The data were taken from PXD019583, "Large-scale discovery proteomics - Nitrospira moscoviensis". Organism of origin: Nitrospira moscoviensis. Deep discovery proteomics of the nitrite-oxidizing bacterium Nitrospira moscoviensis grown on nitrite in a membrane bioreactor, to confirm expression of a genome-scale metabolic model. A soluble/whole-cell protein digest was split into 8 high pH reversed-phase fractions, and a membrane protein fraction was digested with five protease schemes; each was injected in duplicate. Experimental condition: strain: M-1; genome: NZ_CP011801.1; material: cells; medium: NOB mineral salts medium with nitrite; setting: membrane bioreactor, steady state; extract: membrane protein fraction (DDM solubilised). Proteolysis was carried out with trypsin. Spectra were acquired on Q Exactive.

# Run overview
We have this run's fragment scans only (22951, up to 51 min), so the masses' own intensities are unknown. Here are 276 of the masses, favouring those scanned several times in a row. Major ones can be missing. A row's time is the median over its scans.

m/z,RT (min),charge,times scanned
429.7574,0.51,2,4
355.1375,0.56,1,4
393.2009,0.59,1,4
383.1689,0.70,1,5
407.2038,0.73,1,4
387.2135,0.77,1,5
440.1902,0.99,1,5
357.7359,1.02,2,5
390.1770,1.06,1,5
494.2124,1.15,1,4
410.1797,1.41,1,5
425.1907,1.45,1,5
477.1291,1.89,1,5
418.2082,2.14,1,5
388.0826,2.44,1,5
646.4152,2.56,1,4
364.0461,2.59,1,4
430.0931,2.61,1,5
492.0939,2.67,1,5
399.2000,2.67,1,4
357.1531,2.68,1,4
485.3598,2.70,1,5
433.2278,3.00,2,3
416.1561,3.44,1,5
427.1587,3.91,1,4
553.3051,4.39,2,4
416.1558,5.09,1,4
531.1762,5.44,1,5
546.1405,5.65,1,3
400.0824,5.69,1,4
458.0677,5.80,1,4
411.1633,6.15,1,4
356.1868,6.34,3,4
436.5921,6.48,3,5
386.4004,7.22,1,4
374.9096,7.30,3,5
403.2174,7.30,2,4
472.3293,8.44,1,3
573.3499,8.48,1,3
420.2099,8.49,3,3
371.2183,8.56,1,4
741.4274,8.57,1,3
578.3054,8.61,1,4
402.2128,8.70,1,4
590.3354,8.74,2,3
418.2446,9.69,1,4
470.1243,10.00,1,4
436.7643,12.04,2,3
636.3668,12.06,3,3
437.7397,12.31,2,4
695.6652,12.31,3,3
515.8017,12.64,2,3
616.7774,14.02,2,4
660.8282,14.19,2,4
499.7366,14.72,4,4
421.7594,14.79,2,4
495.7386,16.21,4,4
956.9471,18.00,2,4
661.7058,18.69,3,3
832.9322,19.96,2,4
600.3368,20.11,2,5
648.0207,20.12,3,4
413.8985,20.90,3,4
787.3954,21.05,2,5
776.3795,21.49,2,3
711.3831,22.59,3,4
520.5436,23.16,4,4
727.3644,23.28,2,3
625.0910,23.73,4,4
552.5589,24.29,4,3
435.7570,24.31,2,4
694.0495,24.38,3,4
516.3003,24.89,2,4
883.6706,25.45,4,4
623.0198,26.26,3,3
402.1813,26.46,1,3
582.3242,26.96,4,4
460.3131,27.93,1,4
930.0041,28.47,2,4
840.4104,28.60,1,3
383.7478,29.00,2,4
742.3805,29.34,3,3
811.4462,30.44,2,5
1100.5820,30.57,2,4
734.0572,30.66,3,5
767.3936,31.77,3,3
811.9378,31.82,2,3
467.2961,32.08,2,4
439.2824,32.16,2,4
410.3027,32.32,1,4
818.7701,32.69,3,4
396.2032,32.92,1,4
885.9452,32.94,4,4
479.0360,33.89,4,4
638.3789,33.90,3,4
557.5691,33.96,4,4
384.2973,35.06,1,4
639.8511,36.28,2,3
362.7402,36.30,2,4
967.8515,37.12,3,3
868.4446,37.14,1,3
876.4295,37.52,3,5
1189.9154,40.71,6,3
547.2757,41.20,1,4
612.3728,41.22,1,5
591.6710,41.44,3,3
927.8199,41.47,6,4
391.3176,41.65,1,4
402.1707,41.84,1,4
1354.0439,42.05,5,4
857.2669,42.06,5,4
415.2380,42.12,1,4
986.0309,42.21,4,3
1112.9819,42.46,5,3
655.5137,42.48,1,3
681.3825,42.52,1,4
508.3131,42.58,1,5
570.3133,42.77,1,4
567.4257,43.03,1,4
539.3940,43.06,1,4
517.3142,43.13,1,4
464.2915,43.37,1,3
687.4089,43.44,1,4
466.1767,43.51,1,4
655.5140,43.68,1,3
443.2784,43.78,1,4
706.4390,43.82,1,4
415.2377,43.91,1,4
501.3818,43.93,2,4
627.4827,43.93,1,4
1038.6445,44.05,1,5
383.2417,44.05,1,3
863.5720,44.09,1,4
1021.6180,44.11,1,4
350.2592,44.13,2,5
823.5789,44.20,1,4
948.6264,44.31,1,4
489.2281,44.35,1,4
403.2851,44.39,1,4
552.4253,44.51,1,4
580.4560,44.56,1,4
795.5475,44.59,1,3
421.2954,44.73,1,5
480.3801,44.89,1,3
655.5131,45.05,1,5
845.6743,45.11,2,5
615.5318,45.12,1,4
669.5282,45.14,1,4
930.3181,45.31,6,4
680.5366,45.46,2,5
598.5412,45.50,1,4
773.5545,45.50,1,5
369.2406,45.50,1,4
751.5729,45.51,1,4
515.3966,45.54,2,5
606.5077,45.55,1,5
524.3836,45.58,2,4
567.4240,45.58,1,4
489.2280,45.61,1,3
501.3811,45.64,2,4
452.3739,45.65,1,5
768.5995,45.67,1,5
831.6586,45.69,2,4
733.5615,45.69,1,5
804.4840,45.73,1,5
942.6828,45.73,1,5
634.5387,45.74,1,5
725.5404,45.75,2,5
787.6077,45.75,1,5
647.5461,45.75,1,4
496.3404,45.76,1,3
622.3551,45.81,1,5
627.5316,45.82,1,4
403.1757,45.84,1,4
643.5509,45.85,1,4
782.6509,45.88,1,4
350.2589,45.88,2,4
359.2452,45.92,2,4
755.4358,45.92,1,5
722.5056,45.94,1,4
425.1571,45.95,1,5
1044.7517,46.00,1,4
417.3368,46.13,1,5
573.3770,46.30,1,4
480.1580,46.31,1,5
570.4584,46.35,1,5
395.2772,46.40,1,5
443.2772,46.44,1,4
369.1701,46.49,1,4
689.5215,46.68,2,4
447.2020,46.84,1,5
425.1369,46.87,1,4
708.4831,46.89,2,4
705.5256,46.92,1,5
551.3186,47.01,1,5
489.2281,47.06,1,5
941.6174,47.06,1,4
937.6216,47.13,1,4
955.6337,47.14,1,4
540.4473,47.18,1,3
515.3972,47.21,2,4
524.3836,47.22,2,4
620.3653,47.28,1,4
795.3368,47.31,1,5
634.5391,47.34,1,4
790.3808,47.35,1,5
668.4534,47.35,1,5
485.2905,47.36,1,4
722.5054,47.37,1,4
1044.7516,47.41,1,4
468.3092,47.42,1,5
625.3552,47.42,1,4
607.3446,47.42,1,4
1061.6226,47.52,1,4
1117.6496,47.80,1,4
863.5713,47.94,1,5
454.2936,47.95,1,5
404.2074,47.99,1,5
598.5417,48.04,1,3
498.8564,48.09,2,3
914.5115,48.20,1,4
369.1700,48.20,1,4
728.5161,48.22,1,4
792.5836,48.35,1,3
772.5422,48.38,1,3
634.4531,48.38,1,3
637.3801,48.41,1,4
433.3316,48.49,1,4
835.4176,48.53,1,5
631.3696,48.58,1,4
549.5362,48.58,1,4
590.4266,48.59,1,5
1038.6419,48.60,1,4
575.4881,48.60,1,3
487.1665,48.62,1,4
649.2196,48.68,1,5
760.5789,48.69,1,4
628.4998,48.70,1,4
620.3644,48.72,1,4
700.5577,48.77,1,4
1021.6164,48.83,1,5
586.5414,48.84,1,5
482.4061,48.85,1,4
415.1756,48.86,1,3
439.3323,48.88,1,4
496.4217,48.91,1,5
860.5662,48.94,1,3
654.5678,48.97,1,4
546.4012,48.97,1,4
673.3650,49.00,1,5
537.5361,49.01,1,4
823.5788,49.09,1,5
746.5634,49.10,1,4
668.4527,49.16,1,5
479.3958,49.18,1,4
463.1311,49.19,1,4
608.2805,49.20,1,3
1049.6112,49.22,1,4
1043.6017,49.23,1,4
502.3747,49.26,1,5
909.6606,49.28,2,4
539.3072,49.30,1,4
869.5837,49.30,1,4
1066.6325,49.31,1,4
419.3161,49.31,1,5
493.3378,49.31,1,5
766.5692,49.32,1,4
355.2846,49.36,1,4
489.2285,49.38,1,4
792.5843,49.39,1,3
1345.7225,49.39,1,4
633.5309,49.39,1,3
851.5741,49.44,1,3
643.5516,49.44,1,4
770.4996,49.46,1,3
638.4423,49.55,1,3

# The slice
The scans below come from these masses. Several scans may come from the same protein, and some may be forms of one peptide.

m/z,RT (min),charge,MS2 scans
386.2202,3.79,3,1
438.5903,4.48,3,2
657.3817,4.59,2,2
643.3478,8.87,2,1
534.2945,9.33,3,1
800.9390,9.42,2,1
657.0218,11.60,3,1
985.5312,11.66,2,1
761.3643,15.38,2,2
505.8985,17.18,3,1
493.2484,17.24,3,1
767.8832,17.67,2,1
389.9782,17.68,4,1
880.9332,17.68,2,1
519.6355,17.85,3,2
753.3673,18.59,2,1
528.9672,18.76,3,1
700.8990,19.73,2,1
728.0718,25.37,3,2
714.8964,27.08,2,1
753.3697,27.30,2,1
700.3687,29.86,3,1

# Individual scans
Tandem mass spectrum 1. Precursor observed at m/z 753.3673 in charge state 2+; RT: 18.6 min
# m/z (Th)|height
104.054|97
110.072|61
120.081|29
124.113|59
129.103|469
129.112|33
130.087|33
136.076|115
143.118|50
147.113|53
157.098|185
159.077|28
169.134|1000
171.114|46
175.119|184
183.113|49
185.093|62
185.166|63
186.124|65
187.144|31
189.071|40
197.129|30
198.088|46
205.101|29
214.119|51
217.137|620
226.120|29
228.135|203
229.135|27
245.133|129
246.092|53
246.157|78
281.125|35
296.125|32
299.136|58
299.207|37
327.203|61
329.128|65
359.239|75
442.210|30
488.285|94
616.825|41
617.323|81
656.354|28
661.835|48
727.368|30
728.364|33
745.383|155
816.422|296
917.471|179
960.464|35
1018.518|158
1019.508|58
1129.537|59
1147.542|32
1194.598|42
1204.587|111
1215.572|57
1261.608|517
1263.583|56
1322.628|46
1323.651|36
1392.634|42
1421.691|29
Peptide: LMGGT[Formyl]TTAQEEIAR - strong
Protein: OmpA-like domain-containing protein (NITMOv2_2507, A0A0K2GD97)
Fragment assignments: 175.119 y1, 246.157 y2, 359.239 y3, 488.285 y4, 617.323 y5, 745.383 y6, 816.422 y7, 917.471 y8, 1018.518 y9, 1147.542 y10, 1204.587 y11, 1261.608 y12, 1392.634 y13, 245.133 b2, 727.368 y6-H2O, 728.364 y6-NH3, 1129.537 y10-H2O, 217.137 a2, 189.071 int. MG, 246.092 int. MGG, 104.054 Imm-M, 129.112 Imm-R

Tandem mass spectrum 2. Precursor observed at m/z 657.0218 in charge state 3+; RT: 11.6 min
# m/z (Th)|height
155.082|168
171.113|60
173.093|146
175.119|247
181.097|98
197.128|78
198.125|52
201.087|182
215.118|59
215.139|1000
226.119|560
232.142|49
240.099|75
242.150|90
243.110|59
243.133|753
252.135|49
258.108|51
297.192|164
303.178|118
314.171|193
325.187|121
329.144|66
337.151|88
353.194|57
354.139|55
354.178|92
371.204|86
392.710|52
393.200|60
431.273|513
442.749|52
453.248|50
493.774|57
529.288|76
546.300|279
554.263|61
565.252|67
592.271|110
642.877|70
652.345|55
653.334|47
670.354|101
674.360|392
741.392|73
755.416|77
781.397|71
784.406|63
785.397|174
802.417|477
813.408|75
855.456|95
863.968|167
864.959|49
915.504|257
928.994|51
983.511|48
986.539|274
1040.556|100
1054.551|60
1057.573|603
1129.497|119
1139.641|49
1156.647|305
Peptide: LEAEQNKVAALQQDKQR - very strong
Protein: OmpA-like domain-containing protein (NITMOv2_2507, A0A0K2GD97)
Fragment assignments: 175.119 y1, 303.178 y2, 431.273 y3, 546.300 y4, 674.360 y5, 802.417 y6, 915.504 y7, 986.539 y8, 493.774 y8^2, 1057.573 y9, 529.288 y9^2, 1156.647 y10, 642.877 y11^2, 863.968 y15^2, 243.133 b2, 314.171 b3, 813.408 b7, 983.511 b9, 1054.551 b10, 784.406 y6-H2O, 785.397 y6-NH3, 392.710 y6-H2O^2, 393.200 y6-NH3^2, 1040.556 y9-NH3, 755.416 y13-NH3^2, 855.456 y15-NH3^2, 215.139 a2, 171.113 int. VA, 173.093 int. EA-CO, 201.087 int. EA, 240.099 int. EQ-H2O, 242.150 int. LQ, 243.110 int. QN, 258.108 int. EQ, 329.144 int. AEQ, 371.204 int. QNK

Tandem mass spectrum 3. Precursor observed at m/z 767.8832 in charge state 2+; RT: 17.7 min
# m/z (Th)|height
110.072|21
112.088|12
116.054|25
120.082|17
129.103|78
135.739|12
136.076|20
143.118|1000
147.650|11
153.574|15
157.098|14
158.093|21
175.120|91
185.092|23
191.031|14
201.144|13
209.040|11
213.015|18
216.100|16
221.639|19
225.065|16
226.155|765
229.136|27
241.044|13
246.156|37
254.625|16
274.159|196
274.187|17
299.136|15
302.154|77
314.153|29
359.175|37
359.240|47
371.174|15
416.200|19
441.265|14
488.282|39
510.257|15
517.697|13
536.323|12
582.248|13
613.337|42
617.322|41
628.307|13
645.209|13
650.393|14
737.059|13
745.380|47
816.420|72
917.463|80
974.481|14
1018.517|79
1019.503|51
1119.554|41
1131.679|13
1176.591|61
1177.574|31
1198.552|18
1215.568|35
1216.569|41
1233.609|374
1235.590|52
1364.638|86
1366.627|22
Compared with scan 1, the neutral mass is about 29.03 Da heavier. The peaks in common include scan 1's y2, y3, y4, y5, y6, y7, y8 and y9. Shifted by that mass: scan 1's y10 to 1176.591 (y11 here), y11 to 1233.609 (y12 here).
Peptide: [Carbamidomethyl]-LMGGTTTAQEEIAR - moderate
Protein: OmpA-like domain-containing protein (NITMOv2_2507, A0A0K2GD97), if the peptide is right
Fragment assignments: 175.120 y1, 246.156 y2, 359.240 y3, 488.282 y4, 617.322 y5, 745.380 y6, 816.420 y7, 917.463 y8, 1018.517 y9, 1119.554 y10, 1176.591 y11, 1233.609 y12, 1364.638 y13, 302.154 b2, 359.175 b3, 416.200 b4, 158.093 y1-NH3, 1216.569 y12-NH3, 143.118 a1, 274.159 a2, 216.100 int. GGT, 112.088 Imm-R-NH3

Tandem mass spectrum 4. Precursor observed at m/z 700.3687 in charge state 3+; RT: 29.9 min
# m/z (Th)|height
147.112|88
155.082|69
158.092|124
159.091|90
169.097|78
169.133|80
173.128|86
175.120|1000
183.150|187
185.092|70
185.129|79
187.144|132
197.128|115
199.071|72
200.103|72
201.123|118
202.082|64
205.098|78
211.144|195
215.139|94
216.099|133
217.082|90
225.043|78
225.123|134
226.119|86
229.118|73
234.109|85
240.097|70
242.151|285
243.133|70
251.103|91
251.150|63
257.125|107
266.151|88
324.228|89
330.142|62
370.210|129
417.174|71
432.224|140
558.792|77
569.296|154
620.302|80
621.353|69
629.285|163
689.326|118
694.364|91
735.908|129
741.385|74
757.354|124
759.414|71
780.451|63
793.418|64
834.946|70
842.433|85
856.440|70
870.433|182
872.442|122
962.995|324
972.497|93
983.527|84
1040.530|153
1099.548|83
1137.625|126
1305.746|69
Peptide: [Formyl]-LSERDQLIGTLRQEAADR - moderate; or LS[Formyl]ERDQLIGTLRQEAADR - very weak
Positional isomers that this scan does not fully resolve.
Protein: OmpA-like domain-containing protein (NITMOv2_2507, A0A0K2GD97), if the peptide is right
Fragment assignments (first sequence): 175.120 y1, 432.224 y4, 689.326 y6, 558.792 y10^2, 735.908 y13^2, 793.418 y14^2, 229.118 b2, 629.285 b5, 757.354 b6, 870.433 b7, 983.527 b8, 1040.530 b9, 962.995 b17^2, 158.092 y1-NH3, 1099.548 y10-NH3, 201.123 a2, 694.364 parent-H2O^3, 187.144 int. TL-CO, 197.128 int. TL-H2O, 199.071 int. SE-H2O, 215.139 int. TL, 217.082 int. SE, 242.151 int. QL

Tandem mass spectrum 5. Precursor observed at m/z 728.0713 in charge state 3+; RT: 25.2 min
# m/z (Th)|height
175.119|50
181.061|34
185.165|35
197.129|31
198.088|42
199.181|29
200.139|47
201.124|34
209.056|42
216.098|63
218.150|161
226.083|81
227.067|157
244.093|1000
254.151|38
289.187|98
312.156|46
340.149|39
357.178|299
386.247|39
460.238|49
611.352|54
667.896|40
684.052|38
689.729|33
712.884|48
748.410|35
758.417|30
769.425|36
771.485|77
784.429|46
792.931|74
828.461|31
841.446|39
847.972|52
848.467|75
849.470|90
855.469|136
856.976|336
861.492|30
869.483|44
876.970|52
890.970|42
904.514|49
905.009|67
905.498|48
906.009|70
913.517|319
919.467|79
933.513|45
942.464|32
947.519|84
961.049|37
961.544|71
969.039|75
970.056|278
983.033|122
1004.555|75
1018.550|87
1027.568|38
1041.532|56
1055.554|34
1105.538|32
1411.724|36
Peptide: DQLIGTLRQEAADRNVIAAK - very strong
Protein: OmpA-like domain-containing protein (NITMOv2_2507, A0A0K2GD97)
Fragment assignments: 218.150 y2, 289.187 y3, 771.485 y7, 386.247 y7^2, 828.461 y15^2, 856.976 y16^2, 913.517 y17^2, 970.056 y18^2, 689.729 y19^3, 244.093 b2, 357.178 b3, 1411.724 b13, 890.970 b16^2, 947.519 b17^2, 983.033 b18^2, 1018.550 b19^2, 200.139 y2-H2O, 201.124 y2-NH3, 869.483 y8-NH3, 712.884 y13-NH3^2, 769.425 y14-NH3^2, 847.972 y16-H2O^2, 848.467 y16-NH3^2, 904.514 y17-H2O^2, 905.009 y17-NH3^2, 961.049 y18-H2O^2, 961.544 y18-NH3^2, 226.083 b2-H2O, 227.067 b2-NH3, 340.149 b3-NH3, 216.098 a2

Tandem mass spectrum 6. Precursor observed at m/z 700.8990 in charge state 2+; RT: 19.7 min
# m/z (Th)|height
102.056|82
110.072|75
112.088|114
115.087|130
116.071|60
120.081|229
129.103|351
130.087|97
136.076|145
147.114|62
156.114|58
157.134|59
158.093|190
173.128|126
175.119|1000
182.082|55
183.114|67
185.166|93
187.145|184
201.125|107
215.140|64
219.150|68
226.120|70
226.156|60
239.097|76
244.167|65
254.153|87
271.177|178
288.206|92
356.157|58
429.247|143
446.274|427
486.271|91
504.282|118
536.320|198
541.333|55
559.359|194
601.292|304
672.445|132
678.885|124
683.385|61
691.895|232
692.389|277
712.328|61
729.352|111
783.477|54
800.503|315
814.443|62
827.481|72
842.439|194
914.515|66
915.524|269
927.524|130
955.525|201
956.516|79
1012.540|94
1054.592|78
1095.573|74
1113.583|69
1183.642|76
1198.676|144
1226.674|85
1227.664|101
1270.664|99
Peptide: LSERDQLIGTLR - very strong
Protein: OmpA-like domain-containing protein (NITMOv2_2507, A0A0K2GD97)
Fragment assignments: 175.119 y1, 288.206 y2, 446.274 y4, 559.359 y5, 672.445 y6, 800.503 y7, 915.524 y8, 536.320 y9^2, 201.125 b2, 486.271 b4, 601.292 b5, 729.352 b6, 842.439 b7, 955.525 b8, 1012.540 b9, 1113.583 b10, 1226.674 b11, 158.093 y1-NH3, 271.177 y2-NH3, 429.247 y4-NH3, 783.477 y7-NH3, 1054.592 y9-NH3, 1183.642 y10-NH3, 1270.664 y11-NH3, 183.114 b2-H2O, 712.328 b6-NH3, 1095.573 b10-H2O, 173.128 a2, 814.443 a7, 927.524 a8, 1198.676 a11, 691.895 parent-H2O^2, 692.389 parent-NH3^2, 187.145 int. TL-CO, 215.140 int. TL, 102.056 Imm-E, 112.088 Imm-R-NH3

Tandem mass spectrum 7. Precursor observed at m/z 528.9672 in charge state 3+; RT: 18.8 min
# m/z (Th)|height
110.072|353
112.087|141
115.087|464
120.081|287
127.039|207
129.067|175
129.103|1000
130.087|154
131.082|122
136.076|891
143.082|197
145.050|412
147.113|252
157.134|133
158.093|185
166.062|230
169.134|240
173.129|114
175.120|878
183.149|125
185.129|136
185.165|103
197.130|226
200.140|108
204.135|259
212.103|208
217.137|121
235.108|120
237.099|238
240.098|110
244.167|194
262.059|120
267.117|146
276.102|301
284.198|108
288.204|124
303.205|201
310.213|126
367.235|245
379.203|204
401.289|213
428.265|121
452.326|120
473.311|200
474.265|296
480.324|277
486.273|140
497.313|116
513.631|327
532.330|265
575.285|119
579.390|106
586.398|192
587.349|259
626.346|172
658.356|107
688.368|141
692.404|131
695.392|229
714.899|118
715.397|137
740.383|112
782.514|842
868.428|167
Peptide: RLSERDQLIGT[Formyl]LR - strong
Protein: OmpA-like domain-containing protein (NITMOv2_2507, A0A0K2GD97)
Fragment assignments: 175.120 y1, 288.204 y2, 474.265 y4, 587.349 y5, 658.356 y11^2, 714.899 y12^2, 486.273 b4, 379.203 b6^2, 158.093 y1-NH3, 868.428 b7-NH3, 112.087 Imm-R-NH3, 715.397 y12^2 M+1

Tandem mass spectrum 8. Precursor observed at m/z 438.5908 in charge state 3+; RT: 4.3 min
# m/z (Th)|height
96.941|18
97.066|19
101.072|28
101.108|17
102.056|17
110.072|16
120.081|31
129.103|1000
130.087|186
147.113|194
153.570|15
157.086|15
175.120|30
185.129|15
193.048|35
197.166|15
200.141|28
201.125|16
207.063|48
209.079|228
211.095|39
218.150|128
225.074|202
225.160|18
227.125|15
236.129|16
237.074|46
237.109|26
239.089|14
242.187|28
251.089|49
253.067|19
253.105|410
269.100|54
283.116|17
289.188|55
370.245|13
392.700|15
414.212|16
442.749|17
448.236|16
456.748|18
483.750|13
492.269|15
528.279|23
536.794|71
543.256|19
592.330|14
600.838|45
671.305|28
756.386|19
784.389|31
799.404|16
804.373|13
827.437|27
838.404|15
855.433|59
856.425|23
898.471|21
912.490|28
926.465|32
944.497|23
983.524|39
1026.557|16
Peptide: LKQEREQLAAK - very strong
Protein: OmpA-like domain-containing protein (NITMOv2_2507, A0A0K2GD97)
Fragment assignments: 147.113 y1, 218.150 y2, 289.188 y3, 536.794 y9^2, 600.838 y10^2, 242.187 b2, 370.245 b3, 912.490 b7, 456.748 b7^2, 129.103 y1-H2O, 130.087 y1-NH3, 200.141 y2-H2O, 201.125 y2-NH3, 528.279 y9-NH3^2, 592.330 y10-NH3^2, 225.160 b2-NH3, 448.236 b7-NH3^2, 414.212 int. QER, 543.256 int. QERE, 101.072 Imm-Q, 101.108 Imm-K, 102.056 Imm-E

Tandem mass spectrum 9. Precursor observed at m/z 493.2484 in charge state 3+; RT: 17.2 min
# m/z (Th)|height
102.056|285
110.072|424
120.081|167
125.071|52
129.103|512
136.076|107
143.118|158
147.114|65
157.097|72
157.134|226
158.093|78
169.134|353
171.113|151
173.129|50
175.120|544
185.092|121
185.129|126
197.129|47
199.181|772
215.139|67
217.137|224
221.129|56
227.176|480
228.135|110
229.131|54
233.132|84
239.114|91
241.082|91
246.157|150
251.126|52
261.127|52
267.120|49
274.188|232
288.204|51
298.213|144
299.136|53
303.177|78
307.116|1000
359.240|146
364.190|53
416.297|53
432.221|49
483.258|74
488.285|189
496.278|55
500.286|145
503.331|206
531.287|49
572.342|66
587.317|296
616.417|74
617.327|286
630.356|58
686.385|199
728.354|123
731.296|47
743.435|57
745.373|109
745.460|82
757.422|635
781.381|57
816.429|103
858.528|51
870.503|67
Against scan 1, this peptide measures about 28.00 Da lighter. The peaks in common include that scan's y1, y2, y3, y4, y5 and y7.
Peptide: LMGGTTTAQEEIAR - very strong
Protein: OmpA-like domain-containing protein (NITMOv2_2507, A0A0K2GD97)
Fragment assignments: 175.120 y1, 246.157 y2, 359.240 y3, 488.285 y4, 617.327 y5, 816.429 y7, 158.093 y1-NH3, 229.131 y2-NH3, 728.354 y6-NH3, 364.190 y6-H2O^2, 217.137 a2, 102.056 Imm-E

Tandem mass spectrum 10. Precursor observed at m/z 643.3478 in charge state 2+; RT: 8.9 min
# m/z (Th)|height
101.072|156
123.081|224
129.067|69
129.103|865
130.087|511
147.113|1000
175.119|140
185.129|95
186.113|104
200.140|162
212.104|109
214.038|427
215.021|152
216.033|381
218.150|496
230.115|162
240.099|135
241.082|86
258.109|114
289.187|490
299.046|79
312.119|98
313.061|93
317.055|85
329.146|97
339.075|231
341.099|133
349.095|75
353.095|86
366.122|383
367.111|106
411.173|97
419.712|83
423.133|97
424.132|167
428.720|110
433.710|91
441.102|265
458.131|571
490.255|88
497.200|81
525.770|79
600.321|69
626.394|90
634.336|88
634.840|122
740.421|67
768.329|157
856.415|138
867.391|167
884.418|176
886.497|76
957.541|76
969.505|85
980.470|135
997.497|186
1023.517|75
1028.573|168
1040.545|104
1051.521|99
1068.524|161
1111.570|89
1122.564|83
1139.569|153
Peptide: QEAADRNVIAAK - very strong
Protein: OmpA-like domain-containing protein (NITMOv2_2507, A0A0K2GD97)
Fragment assignments: 147.113 y1, 218.150 y2, 289.187 y3, 886.497 y8, 957.541 y9, 1028.573 y10, 258.109 b2, 329.146 b3, 884.418 b8, 997.497 b9, 1068.524 b10, 1139.569 b11, 129.103 y1-H2O, 130.087 y1-NH3, 200.140 y2-H2O, 240.099 b2-H2O, 241.082 b2-NH3, 312.119 b3-NH3, 497.200 b5-H2O, 768.329 b7-NH3, 867.391 b8-NH3, 433.710 b8-H2O^2, 980.470 b9-NH3, 490.255 b9-H2O^2, 1051.521 b10-NH3, 525.770 b10-H2O^2, 1122.564 b11-NH3, 101.072 a1, 230.115 a2, 969.505 a9, 1040.545 a10, 634.336 parent-H2O^2, 634.840 parent-NH3^2, 185.129 int. IA

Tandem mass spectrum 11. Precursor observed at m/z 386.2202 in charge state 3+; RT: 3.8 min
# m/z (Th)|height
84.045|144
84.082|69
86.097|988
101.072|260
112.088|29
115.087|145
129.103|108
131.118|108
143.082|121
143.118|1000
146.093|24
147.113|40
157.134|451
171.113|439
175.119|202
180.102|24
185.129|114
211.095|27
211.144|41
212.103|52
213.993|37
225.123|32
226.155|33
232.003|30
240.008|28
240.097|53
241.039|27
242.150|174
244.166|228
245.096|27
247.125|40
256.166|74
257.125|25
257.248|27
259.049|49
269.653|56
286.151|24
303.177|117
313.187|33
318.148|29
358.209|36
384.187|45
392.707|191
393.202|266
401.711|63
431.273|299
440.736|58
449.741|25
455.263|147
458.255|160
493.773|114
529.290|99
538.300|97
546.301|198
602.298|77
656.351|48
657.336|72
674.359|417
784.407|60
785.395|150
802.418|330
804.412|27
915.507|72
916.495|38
Against scan 2, this peptide measures about 812.40 Da lighter. Shared peaks include scan 2's y2, y3, y4, y5, y6, y7, y8^2 and y9^2. Shifted by that mass: that scan's b10 to 242.150 (b3 here).
Peptide: VAALQQDKQR - very strong
Protein: OmpA-like domain-containing protein (NITMOv2_2507, A0A0K2GD97)
Fragment assignments: 175.119 y1, 303.177 y2, 431.273 y3, 546.301 y4, 674.359 y5, 802.418 y6, 401.711 y6^2, 915.507 y7, 458.255 y7^2, 493.773 y8^2, 529.290 y9^2, 171.113 b2, 242.150 b3, 286.151 y2-NH3, 656.351 y5-H2O, 657.336 y5-NH3, 784.407 y6-H2O, 785.395 y6-NH3, 392.707 y6-H2O^2, 393.202 y6-NH3^2, 449.741 y7-NH3^2, 143.118 a2, 115.087 int. AA-CO, 143.082 int. AA, 157.134 int. AL-CO, 185.129 int. AL, 256.166 int. AAL, 257.125 int. QQ, 313.187 int. ALQ, 84.045 Imm-Q-NH3, 84.082 Imm-K-NH3, 86.097 Imm-L/I, 101.072 Imm-Q, 112.088 Imm-R-NH3
Likely co-fragmented peptide: GLM[Oxidation]PNPK (2+, m/z 386.71): 147.113 y1, 244.166 y2, 318.148 b3, 358.209 y3, 455.263 y4, 602.298 y5

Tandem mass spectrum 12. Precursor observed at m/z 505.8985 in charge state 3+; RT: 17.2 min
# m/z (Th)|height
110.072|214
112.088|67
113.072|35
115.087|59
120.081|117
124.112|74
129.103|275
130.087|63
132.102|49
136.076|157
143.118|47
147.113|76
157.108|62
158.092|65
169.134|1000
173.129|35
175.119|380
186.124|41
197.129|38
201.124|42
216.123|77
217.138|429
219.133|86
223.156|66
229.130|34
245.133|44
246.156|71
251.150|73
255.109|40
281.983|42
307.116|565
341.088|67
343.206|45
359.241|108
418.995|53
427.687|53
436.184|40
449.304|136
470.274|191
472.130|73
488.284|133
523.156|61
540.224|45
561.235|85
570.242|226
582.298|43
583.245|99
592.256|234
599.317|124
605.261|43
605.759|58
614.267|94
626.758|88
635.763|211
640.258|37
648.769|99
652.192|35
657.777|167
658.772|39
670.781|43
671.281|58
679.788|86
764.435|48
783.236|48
Peptide: LMGGTTTAQEEIAR + a calcium ion in place of two protons (+37.947 Da) (site open) - weak
Protein: OmpA-like domain-containing protein (NITMOv2_2507, A0A0K2GD97), if the peptide is right
Fragment assignments: 175.119 y1, 246.156 y2, 359.241 y3, 488.284 y4, 427.687 y7^2, 245.133 b2, 157.108 y1-H2O, 158.092 y1-NH3, 229.130 y2-NH3, 470.274 y4-H2O, 217.138 a2, 112.088 Imm-R-NH3

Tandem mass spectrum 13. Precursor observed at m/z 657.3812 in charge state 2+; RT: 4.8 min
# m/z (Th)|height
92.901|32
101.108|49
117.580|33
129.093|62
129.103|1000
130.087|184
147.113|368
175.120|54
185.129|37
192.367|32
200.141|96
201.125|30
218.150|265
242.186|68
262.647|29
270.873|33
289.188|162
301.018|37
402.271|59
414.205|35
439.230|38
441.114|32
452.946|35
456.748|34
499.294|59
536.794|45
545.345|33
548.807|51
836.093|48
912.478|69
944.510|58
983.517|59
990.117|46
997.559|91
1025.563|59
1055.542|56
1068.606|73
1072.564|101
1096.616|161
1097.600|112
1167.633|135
The same neutral mass as scan 8, in a different charge state and at about the same time. Recurring here: scan 8's b2, b7, b7^2, y1, y2, y3 and y9^2.
Peptide: LKQEREQLAAK - very strong
Protein: OmpA-like domain-containing protein (NITMOv2_2507, A0A0K2GD97)
Fragment assignments: 147.113 y1, 218.150 y2, 289.188 y3, 402.271 y4, 944.510 y8, 1072.564 y9, 536.794 y9^2, 242.186 b2, 499.294 b4, 912.478 b7, 456.748 b7^2, 1025.563 b8, 1096.616 b9, 548.807 b9^2, 1167.633 b10, 129.103 y1-H2O, 130.087 y1-NH3, 200.141 y2-H2O, 201.125 y2-NH3, 1055.542 y9-NH3, 185.129 int. LA, 101.108 Imm-K

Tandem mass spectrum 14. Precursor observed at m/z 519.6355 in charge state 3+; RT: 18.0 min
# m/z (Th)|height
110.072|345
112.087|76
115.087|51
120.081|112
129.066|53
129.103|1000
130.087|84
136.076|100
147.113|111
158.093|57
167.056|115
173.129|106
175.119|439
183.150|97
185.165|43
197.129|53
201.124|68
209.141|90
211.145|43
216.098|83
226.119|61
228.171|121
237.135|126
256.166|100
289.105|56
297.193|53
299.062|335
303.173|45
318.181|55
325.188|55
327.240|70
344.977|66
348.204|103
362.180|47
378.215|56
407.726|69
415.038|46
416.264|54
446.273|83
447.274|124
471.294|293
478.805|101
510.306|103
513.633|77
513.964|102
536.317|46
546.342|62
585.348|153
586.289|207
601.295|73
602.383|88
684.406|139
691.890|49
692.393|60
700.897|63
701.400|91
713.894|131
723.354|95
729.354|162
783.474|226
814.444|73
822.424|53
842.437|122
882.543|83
Peptide: unknown
A peptide near this m/z would explain some peaks: VKVPIHVVGGVPAGVK (3+, m/z 519.33): 147.113 y1, 228.171 b2, 327.240 b3, 471.294 y5, 684.406 y8, 783.474 y9, 882.543 y10

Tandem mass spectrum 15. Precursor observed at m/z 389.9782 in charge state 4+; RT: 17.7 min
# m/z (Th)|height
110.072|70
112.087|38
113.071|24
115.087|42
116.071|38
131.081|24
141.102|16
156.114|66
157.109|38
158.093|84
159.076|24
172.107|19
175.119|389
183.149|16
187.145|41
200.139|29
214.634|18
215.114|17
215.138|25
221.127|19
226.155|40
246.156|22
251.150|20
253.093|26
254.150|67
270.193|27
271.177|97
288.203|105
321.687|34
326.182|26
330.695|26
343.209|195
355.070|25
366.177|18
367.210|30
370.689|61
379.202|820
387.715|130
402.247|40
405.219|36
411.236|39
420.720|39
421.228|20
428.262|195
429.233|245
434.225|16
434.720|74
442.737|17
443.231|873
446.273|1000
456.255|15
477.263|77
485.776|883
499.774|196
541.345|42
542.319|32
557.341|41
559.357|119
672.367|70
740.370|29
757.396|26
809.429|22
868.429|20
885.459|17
Relative to scan 7, the neutral mass is about 28.00 Da lighter. Shared peaks include that scan's b6^2, y1 and y2. Shifted by that mass: that scan's y4 to 446.273, y5 to 559.357.
Peptide: RLSERDQLIGTLR - very strong
Protein: OmpA-like domain-containing protein (NITMOv2_2507, A0A0K2GD97)
Fragment assignments: 175.119 y1, 288.203 y2, 446.273 y4, 559.357 y5, 270.193 b2, 321.687 b5^2, 757.396 b6, 379.202 b6^2, 885.459 b7, 443.231 b7^2, 499.774 b8^2, 157.109 y1-H2O, 158.093 y1-NH3, 271.177 y2-NH3, 428.262 y4-H2O, 214.634 y4-H2O^2, 541.345 y5-H2O, 740.370 b6-NH3, 370.689 b6-NH3^2, 868.429 b7-NH3, 434.225 b7-H2O^2, 434.720 b7-NH3^2, 131.081 int. GT-CO, 159.076 int. GT, 187.145 int. TL-CO, 215.138 int. TL, 112.087 Imm-R-NH3

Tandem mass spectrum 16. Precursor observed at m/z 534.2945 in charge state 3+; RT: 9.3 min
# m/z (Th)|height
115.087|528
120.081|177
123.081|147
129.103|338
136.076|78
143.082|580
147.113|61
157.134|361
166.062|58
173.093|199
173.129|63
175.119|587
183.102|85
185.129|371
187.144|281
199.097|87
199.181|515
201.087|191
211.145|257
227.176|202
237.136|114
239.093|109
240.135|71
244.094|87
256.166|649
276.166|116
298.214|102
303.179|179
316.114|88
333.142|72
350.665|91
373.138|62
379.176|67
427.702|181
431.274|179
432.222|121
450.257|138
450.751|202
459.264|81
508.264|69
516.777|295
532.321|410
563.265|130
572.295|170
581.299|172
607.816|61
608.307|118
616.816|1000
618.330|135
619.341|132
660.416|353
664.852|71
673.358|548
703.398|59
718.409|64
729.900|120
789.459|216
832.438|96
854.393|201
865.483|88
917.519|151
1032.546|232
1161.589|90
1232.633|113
Peptide: AALLAEDQEKTKQR - very strong
Protein: OmpA-like domain-containing protein (NITMOv2_2507, A0A0K2GD97)
Fragment assignments: 175.119 y1, 303.179 y2, 431.274 y3, 532.321 y4, 660.416 y5, 789.459 y6, 917.519 y7, 459.264 y7^2, 1032.546 y8, 516.777 y8^2, 1161.589 y9, 581.299 y9^2, 1232.633 y10, 616.816 y10^2, 673.358 y11^2, 729.900 y12^2, 143.082 b2, 256.166 b3, 450.257 y7-H2O^2, 450.751 y7-NH3^2, 508.264 y8-NH3^2, 572.295 y9-H2O^2, 607.816 y10-H2O^2, 608.307 y10-NH3^2, 664.852 y11-NH3^2, 115.087 a2, 157.134 int. AL-CO, 173.093 int. AE-CO, 185.129 int. AL, 199.181 int. LL-CO, 201.087 int. AE, 227.176 int. LL, 244.094 int. DQ, 298.214 int. ALL, 316.114 int. AED, 373.138 int. EDQ

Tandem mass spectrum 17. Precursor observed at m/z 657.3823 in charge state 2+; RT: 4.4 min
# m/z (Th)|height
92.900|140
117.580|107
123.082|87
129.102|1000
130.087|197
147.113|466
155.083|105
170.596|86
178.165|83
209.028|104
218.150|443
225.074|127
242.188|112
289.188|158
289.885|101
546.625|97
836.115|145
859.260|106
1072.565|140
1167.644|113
The same neutral mass as scan 8, in a different charge state and at about the same time. Recurring here: scan 8's b2, y1, y2 and y3.
Peptide: LKQEREQLAAK - strong
Protein: OmpA-like domain-containing protein (NITMOv2_2507, A0A0K2GD97)
Fragment assignments: 147.113 y1, 218.150 y2, 289.188 y3, 1072.565 y9, 242.188 b2, 1167.644 b10, 129.102 y1-H2O, 130.087 y1-NH3

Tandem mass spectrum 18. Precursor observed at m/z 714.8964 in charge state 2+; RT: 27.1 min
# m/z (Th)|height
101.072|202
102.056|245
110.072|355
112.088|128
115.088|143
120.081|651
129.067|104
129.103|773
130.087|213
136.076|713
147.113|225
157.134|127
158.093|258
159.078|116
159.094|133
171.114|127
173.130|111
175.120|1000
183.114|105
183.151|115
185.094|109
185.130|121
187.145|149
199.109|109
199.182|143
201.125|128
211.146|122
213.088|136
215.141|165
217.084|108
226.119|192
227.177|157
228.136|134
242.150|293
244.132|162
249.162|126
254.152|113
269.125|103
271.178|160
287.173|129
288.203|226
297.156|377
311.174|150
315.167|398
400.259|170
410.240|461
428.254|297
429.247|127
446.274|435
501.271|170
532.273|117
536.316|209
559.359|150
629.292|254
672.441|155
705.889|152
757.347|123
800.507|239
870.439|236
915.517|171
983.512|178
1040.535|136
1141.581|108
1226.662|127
Compared with scan 6, the neutral mass is about 27.99 Da heavier. Recurring here: scan 6's y1, y2, y4, y5, y6, y7, y8 and y9^2. Moved by the same mass: that scan's b5 to 629.292, b6 to 757.347, b7 to 870.439, b8 to 983.512, b9 to 1040.535.
Peptide: [Formyl]-LSERDQLIGTLR - moderate
Protein: OmpA-like domain-containing protein (NITMOv2_2507, A0A0K2GD97), if the peptide is right
Fragment assignments: 175.120 y1, 288.203 y2, 446.274 y4, 559.359 y5, 672.441 y6, 800.507 y7, 915.517 y8, 536.316 y9^2, 629.292 b5, 757.347 b6, 870.439 b7, 983.512 b8, 1040.535 b9, 1141.581 b10, 158.093 y1-NH3, 271.178 y2-NH3, 428.254 y4-H2O, 429.247 y4-NH3, 201.125 a2, 705.889 parent-H2O^2, 101.072 Imm-Q, 102.056 Imm-E, 112.088 Imm-R-NH3

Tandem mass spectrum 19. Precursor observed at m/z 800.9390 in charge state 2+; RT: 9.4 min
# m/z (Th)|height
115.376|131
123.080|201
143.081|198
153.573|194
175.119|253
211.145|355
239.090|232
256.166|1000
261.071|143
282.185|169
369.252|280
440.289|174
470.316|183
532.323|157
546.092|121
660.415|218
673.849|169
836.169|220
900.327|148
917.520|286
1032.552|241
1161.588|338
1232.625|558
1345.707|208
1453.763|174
Same neutral mass as scan 16, in a different charge state and at about the same time. Recurring here: that scan's b3, y1, y4, y5, y7, y8, y9 and y10.
Peptide: AALLAEDQEKTKQR - very strong
Protein: OmpA-like domain-containing protein (NITMOv2_2507, A0A0K2GD97)
Fragment assignments: 175.119 y1, 532.323 y4, 660.415 y5, 917.520 y7, 1032.552 y8, 1161.588 y9, 1232.625 y10, 1345.707 y11, 143.081 b2, 256.166 b3, 369.252 b4, 440.289 b5

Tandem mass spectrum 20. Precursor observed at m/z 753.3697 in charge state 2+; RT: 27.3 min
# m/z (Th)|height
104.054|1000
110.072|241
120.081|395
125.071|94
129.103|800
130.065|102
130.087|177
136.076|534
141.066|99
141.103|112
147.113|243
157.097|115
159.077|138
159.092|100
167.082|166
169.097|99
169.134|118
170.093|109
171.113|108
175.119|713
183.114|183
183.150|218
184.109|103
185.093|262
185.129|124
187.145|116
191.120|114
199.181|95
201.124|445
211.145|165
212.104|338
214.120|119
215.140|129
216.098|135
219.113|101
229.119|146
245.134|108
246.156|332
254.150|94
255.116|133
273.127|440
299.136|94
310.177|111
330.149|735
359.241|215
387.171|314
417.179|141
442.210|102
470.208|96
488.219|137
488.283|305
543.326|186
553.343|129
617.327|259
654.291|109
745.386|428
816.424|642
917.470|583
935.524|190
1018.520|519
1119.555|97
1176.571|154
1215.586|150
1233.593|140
Same precursor as scan 1, but 9 min later. A modification may sit on another residue here, which would move the fragments between the two sites. Recurring here: scan 1's y2, y3, y4, y5, y6, y7, y8 and y9.
Peptide: [Formyl]-LMGGTTTAQEEIAR - strong
Protein: OmpA-like domain-containing protein (NITMOv2_2507, A0A0K2GD97)
Fragment assignments: 175.119 y1, 246.156 y2, 359.241 y3, 488.283 y4, 617.327 y5, 745.386 y6, 816.424 y7, 917.470 y8, 1018.520 y9, 273.127 b2, 330.149 b3, 387.171 b4, 488.219 b5, 255.116 b2-H2O, 470.208 b5-H2O, 245.134 a2, 141.066 int. GT-H2O, 159.077 int. GT, 185.129 int. IA, 216.098 int. GGT, 104.054 Imm-M

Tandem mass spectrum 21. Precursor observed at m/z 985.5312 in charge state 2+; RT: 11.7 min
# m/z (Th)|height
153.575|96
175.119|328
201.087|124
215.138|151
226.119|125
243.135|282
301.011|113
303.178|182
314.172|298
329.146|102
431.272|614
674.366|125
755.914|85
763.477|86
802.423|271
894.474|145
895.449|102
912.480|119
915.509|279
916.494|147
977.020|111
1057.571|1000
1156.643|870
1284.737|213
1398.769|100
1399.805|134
Peptide: LEAEQNKVAALQQDKQR as its M+1 isotope - very strong
Protein: OmpA-like domain-containing protein (NITMOv2_2507, A0A0K2GD97)
Fragment assignments: 175.119 y1, 303.178 y2, 431.272 y3, 674.366 y5, 802.423 y6, 915.509 y7, 1057.571 y9, 1156.643 y10, 1284.737 y11, 1398.769 y12, 243.135 b2, 314.172 b3, 912.480 b8, 894.474 b8-H2O, 895.449 b8-NH3, 215.138 a2, 201.087 int. EA, 329.146 int. AEQ

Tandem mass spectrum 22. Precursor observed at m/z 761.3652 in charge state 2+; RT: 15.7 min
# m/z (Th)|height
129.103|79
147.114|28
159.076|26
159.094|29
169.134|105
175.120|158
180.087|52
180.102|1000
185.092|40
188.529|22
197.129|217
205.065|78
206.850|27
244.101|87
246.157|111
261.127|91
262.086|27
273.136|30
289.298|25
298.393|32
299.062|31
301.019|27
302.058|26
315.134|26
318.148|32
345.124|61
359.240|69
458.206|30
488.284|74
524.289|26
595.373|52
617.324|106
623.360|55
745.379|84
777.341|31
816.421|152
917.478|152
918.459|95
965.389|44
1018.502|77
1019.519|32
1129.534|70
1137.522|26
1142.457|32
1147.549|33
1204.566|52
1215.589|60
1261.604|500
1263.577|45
Compared with scan 20, this peptide measures about 15.99 Da heavier. The peaks in common include scan 20's y2, y3, y4, y5, y6, y7, y8 and y9.
Peptide: LM[Oxidation]GGT[Formyl]TTAQEEIAR - weak; or LM[Oxidation]GGTT[Formyl]TAQEEIAR - very weak
Positional isomers that this scan does not fully resolve.
Protein: OmpA-like domain-containing protein (NITMOv2_2507, A0A0K2GD97)
Fragment assignments (first sequence): 175.120 y1, 246.157 y2, 359.240 y3, 488.284 y4, 617.324 y5, 745.379 y6, 816.421 y7, 917.478 y8, 1018.502 y9, 1147.549 y10, 1204.566 y11, 1261.604 y12, 261.127 b2, 318.148 b3, 777.341 b8, 1129.534 y10-H2O, 197.129 b2-CH4SO, 205.065 int. M[Oxidation]G, 262.086 int. M[Oxidation]GG

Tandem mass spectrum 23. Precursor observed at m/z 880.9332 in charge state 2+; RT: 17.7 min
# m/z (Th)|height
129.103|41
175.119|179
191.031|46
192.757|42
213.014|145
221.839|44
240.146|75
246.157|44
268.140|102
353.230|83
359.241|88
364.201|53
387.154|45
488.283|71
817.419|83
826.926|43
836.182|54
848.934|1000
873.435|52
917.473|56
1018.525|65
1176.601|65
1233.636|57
Against scan 9, the neutral mass is about 283.13 Da heavier. The peaks in common include scan 9's y1, y2, y3 and y4.
Peptide: [Gln->pyro-Glu]-QRLM[Oxidation]GGTTTAQEEIAR - very strong
Protein: OmpA-like domain-containing protein (NITMOv2_2507, A0A0K2GD97)
Fragment assignments: 175.119 y1, 246.157 y2, 359.241 y3, 488.283 y4, 917.473 y8, 1018.525 y9, 1176.601 y11, 268.140 b2, 364.201 b3-NH3, 240.146 a2, 353.230 a3, 848.934 parent-CH4SO^2, 387.154 int. QEE

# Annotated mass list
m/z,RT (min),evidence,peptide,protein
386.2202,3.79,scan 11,VAALQQDKQR,OmpA-like domain-containing protein (A0A0K2GD97)
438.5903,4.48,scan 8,LKQEREQLAAK,OmpA-like domain-containing protein (A0A0K2GD97)
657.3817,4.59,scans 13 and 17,LKQEREQLAAK,OmpA-like domain-containing protein (A0A0K2GD97)
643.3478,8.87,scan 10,QEAADRNVIAAK,OmpA-like domain-containing protein (A0A0K2GD97)
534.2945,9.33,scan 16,AALLAEDQEKTKQR,OmpA-like domain-containing protein (A0A0K2GD97)
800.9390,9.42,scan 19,AALLAEDQEKTKQR,OmpA-like domain-containing protein (A0A0K2GD97)
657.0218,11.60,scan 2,LEAEQNKVAALQQDKQR,OmpA-like domain-containing protein (A0A0K2GD97)
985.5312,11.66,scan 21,LEAEQNKVAALQQDKQR as its M+1 isotope,OmpA-like domain-containing protein (A0A0K2GD97)
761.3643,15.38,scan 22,LM[Oxidation]GGT[Formyl]TTAQEEIAR (site uncertain),OmpA-like domain-containing protein (A0A0K2GD97)
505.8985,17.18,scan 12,LMGGTTTAQEEIAR + a calcium ion in place of two protons (+37.947 Da) (site open) (only a guess),"OmpA-like domain-containing protein (A0A0K2GD97), if the peptide is right"
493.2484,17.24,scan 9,LMGGTTTAQEEIAR,OmpA-like domain-containing protein (A0A0K2GD97)
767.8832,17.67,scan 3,[Carbamidomethyl]-LMGGTTTAQEEIAR (uncertain),"OmpA-like domain-containing protein (A0A0K2GD97), if the peptide is right"
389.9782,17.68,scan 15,RLSERDQLIGTLR,OmpA-like domain-containing protein (A0A0K2GD97)
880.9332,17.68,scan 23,[Gln->pyro-Glu]-QRLM[Oxidation]GGTTTAQEEIAR,OmpA-like domain-containing protein (A0A0K2GD97)
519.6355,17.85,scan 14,unassigned,-
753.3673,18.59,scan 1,LMGGT[Formyl]TTAQEEIAR,OmpA-like domain-containing protein (A0A0K2GD97)
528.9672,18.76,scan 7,RLSERDQLIGT[Formyl]LR,OmpA-like domain-containing protein (A0A0K2GD97)
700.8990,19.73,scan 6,LSERDQLIGTLR,OmpA-like domain-containing protein (A0A0K2GD97)
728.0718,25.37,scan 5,DQLIGTLRQEAADRNVIAAK,OmpA-like domain-containing protein (A0A0K2GD97)
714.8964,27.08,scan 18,[Formyl]-LSERDQLIGTLR (uncertain),"OmpA-like domain-containing protein (A0A0K2GD97), if the peptide is right"
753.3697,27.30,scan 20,[Formyl]-LMGGTTTAQEEIAR,OmpA-like domain-containing protein (A0A0K2GD97)
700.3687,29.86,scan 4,[Formyl]-LSERDQLIGTLRQEAADR (uncertain),"OmpA-like domain-containing protein (A0A0K2GD97), if the peptide is right"

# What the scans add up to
- Scans 1, 2, 5, 6, 7, 8, 9, 10, 11, 13, 15, 16, 17, 19, 20, 21, 22 and 23: 10 peptides of OmpA-like domain-containing protein (NITMOv2_2507, A0A0K2GD97). These scans cover residues 187-217, 238-276 and 294-304 of its 513 residues. Scans 3, 4, 12 and 18 may belong here too.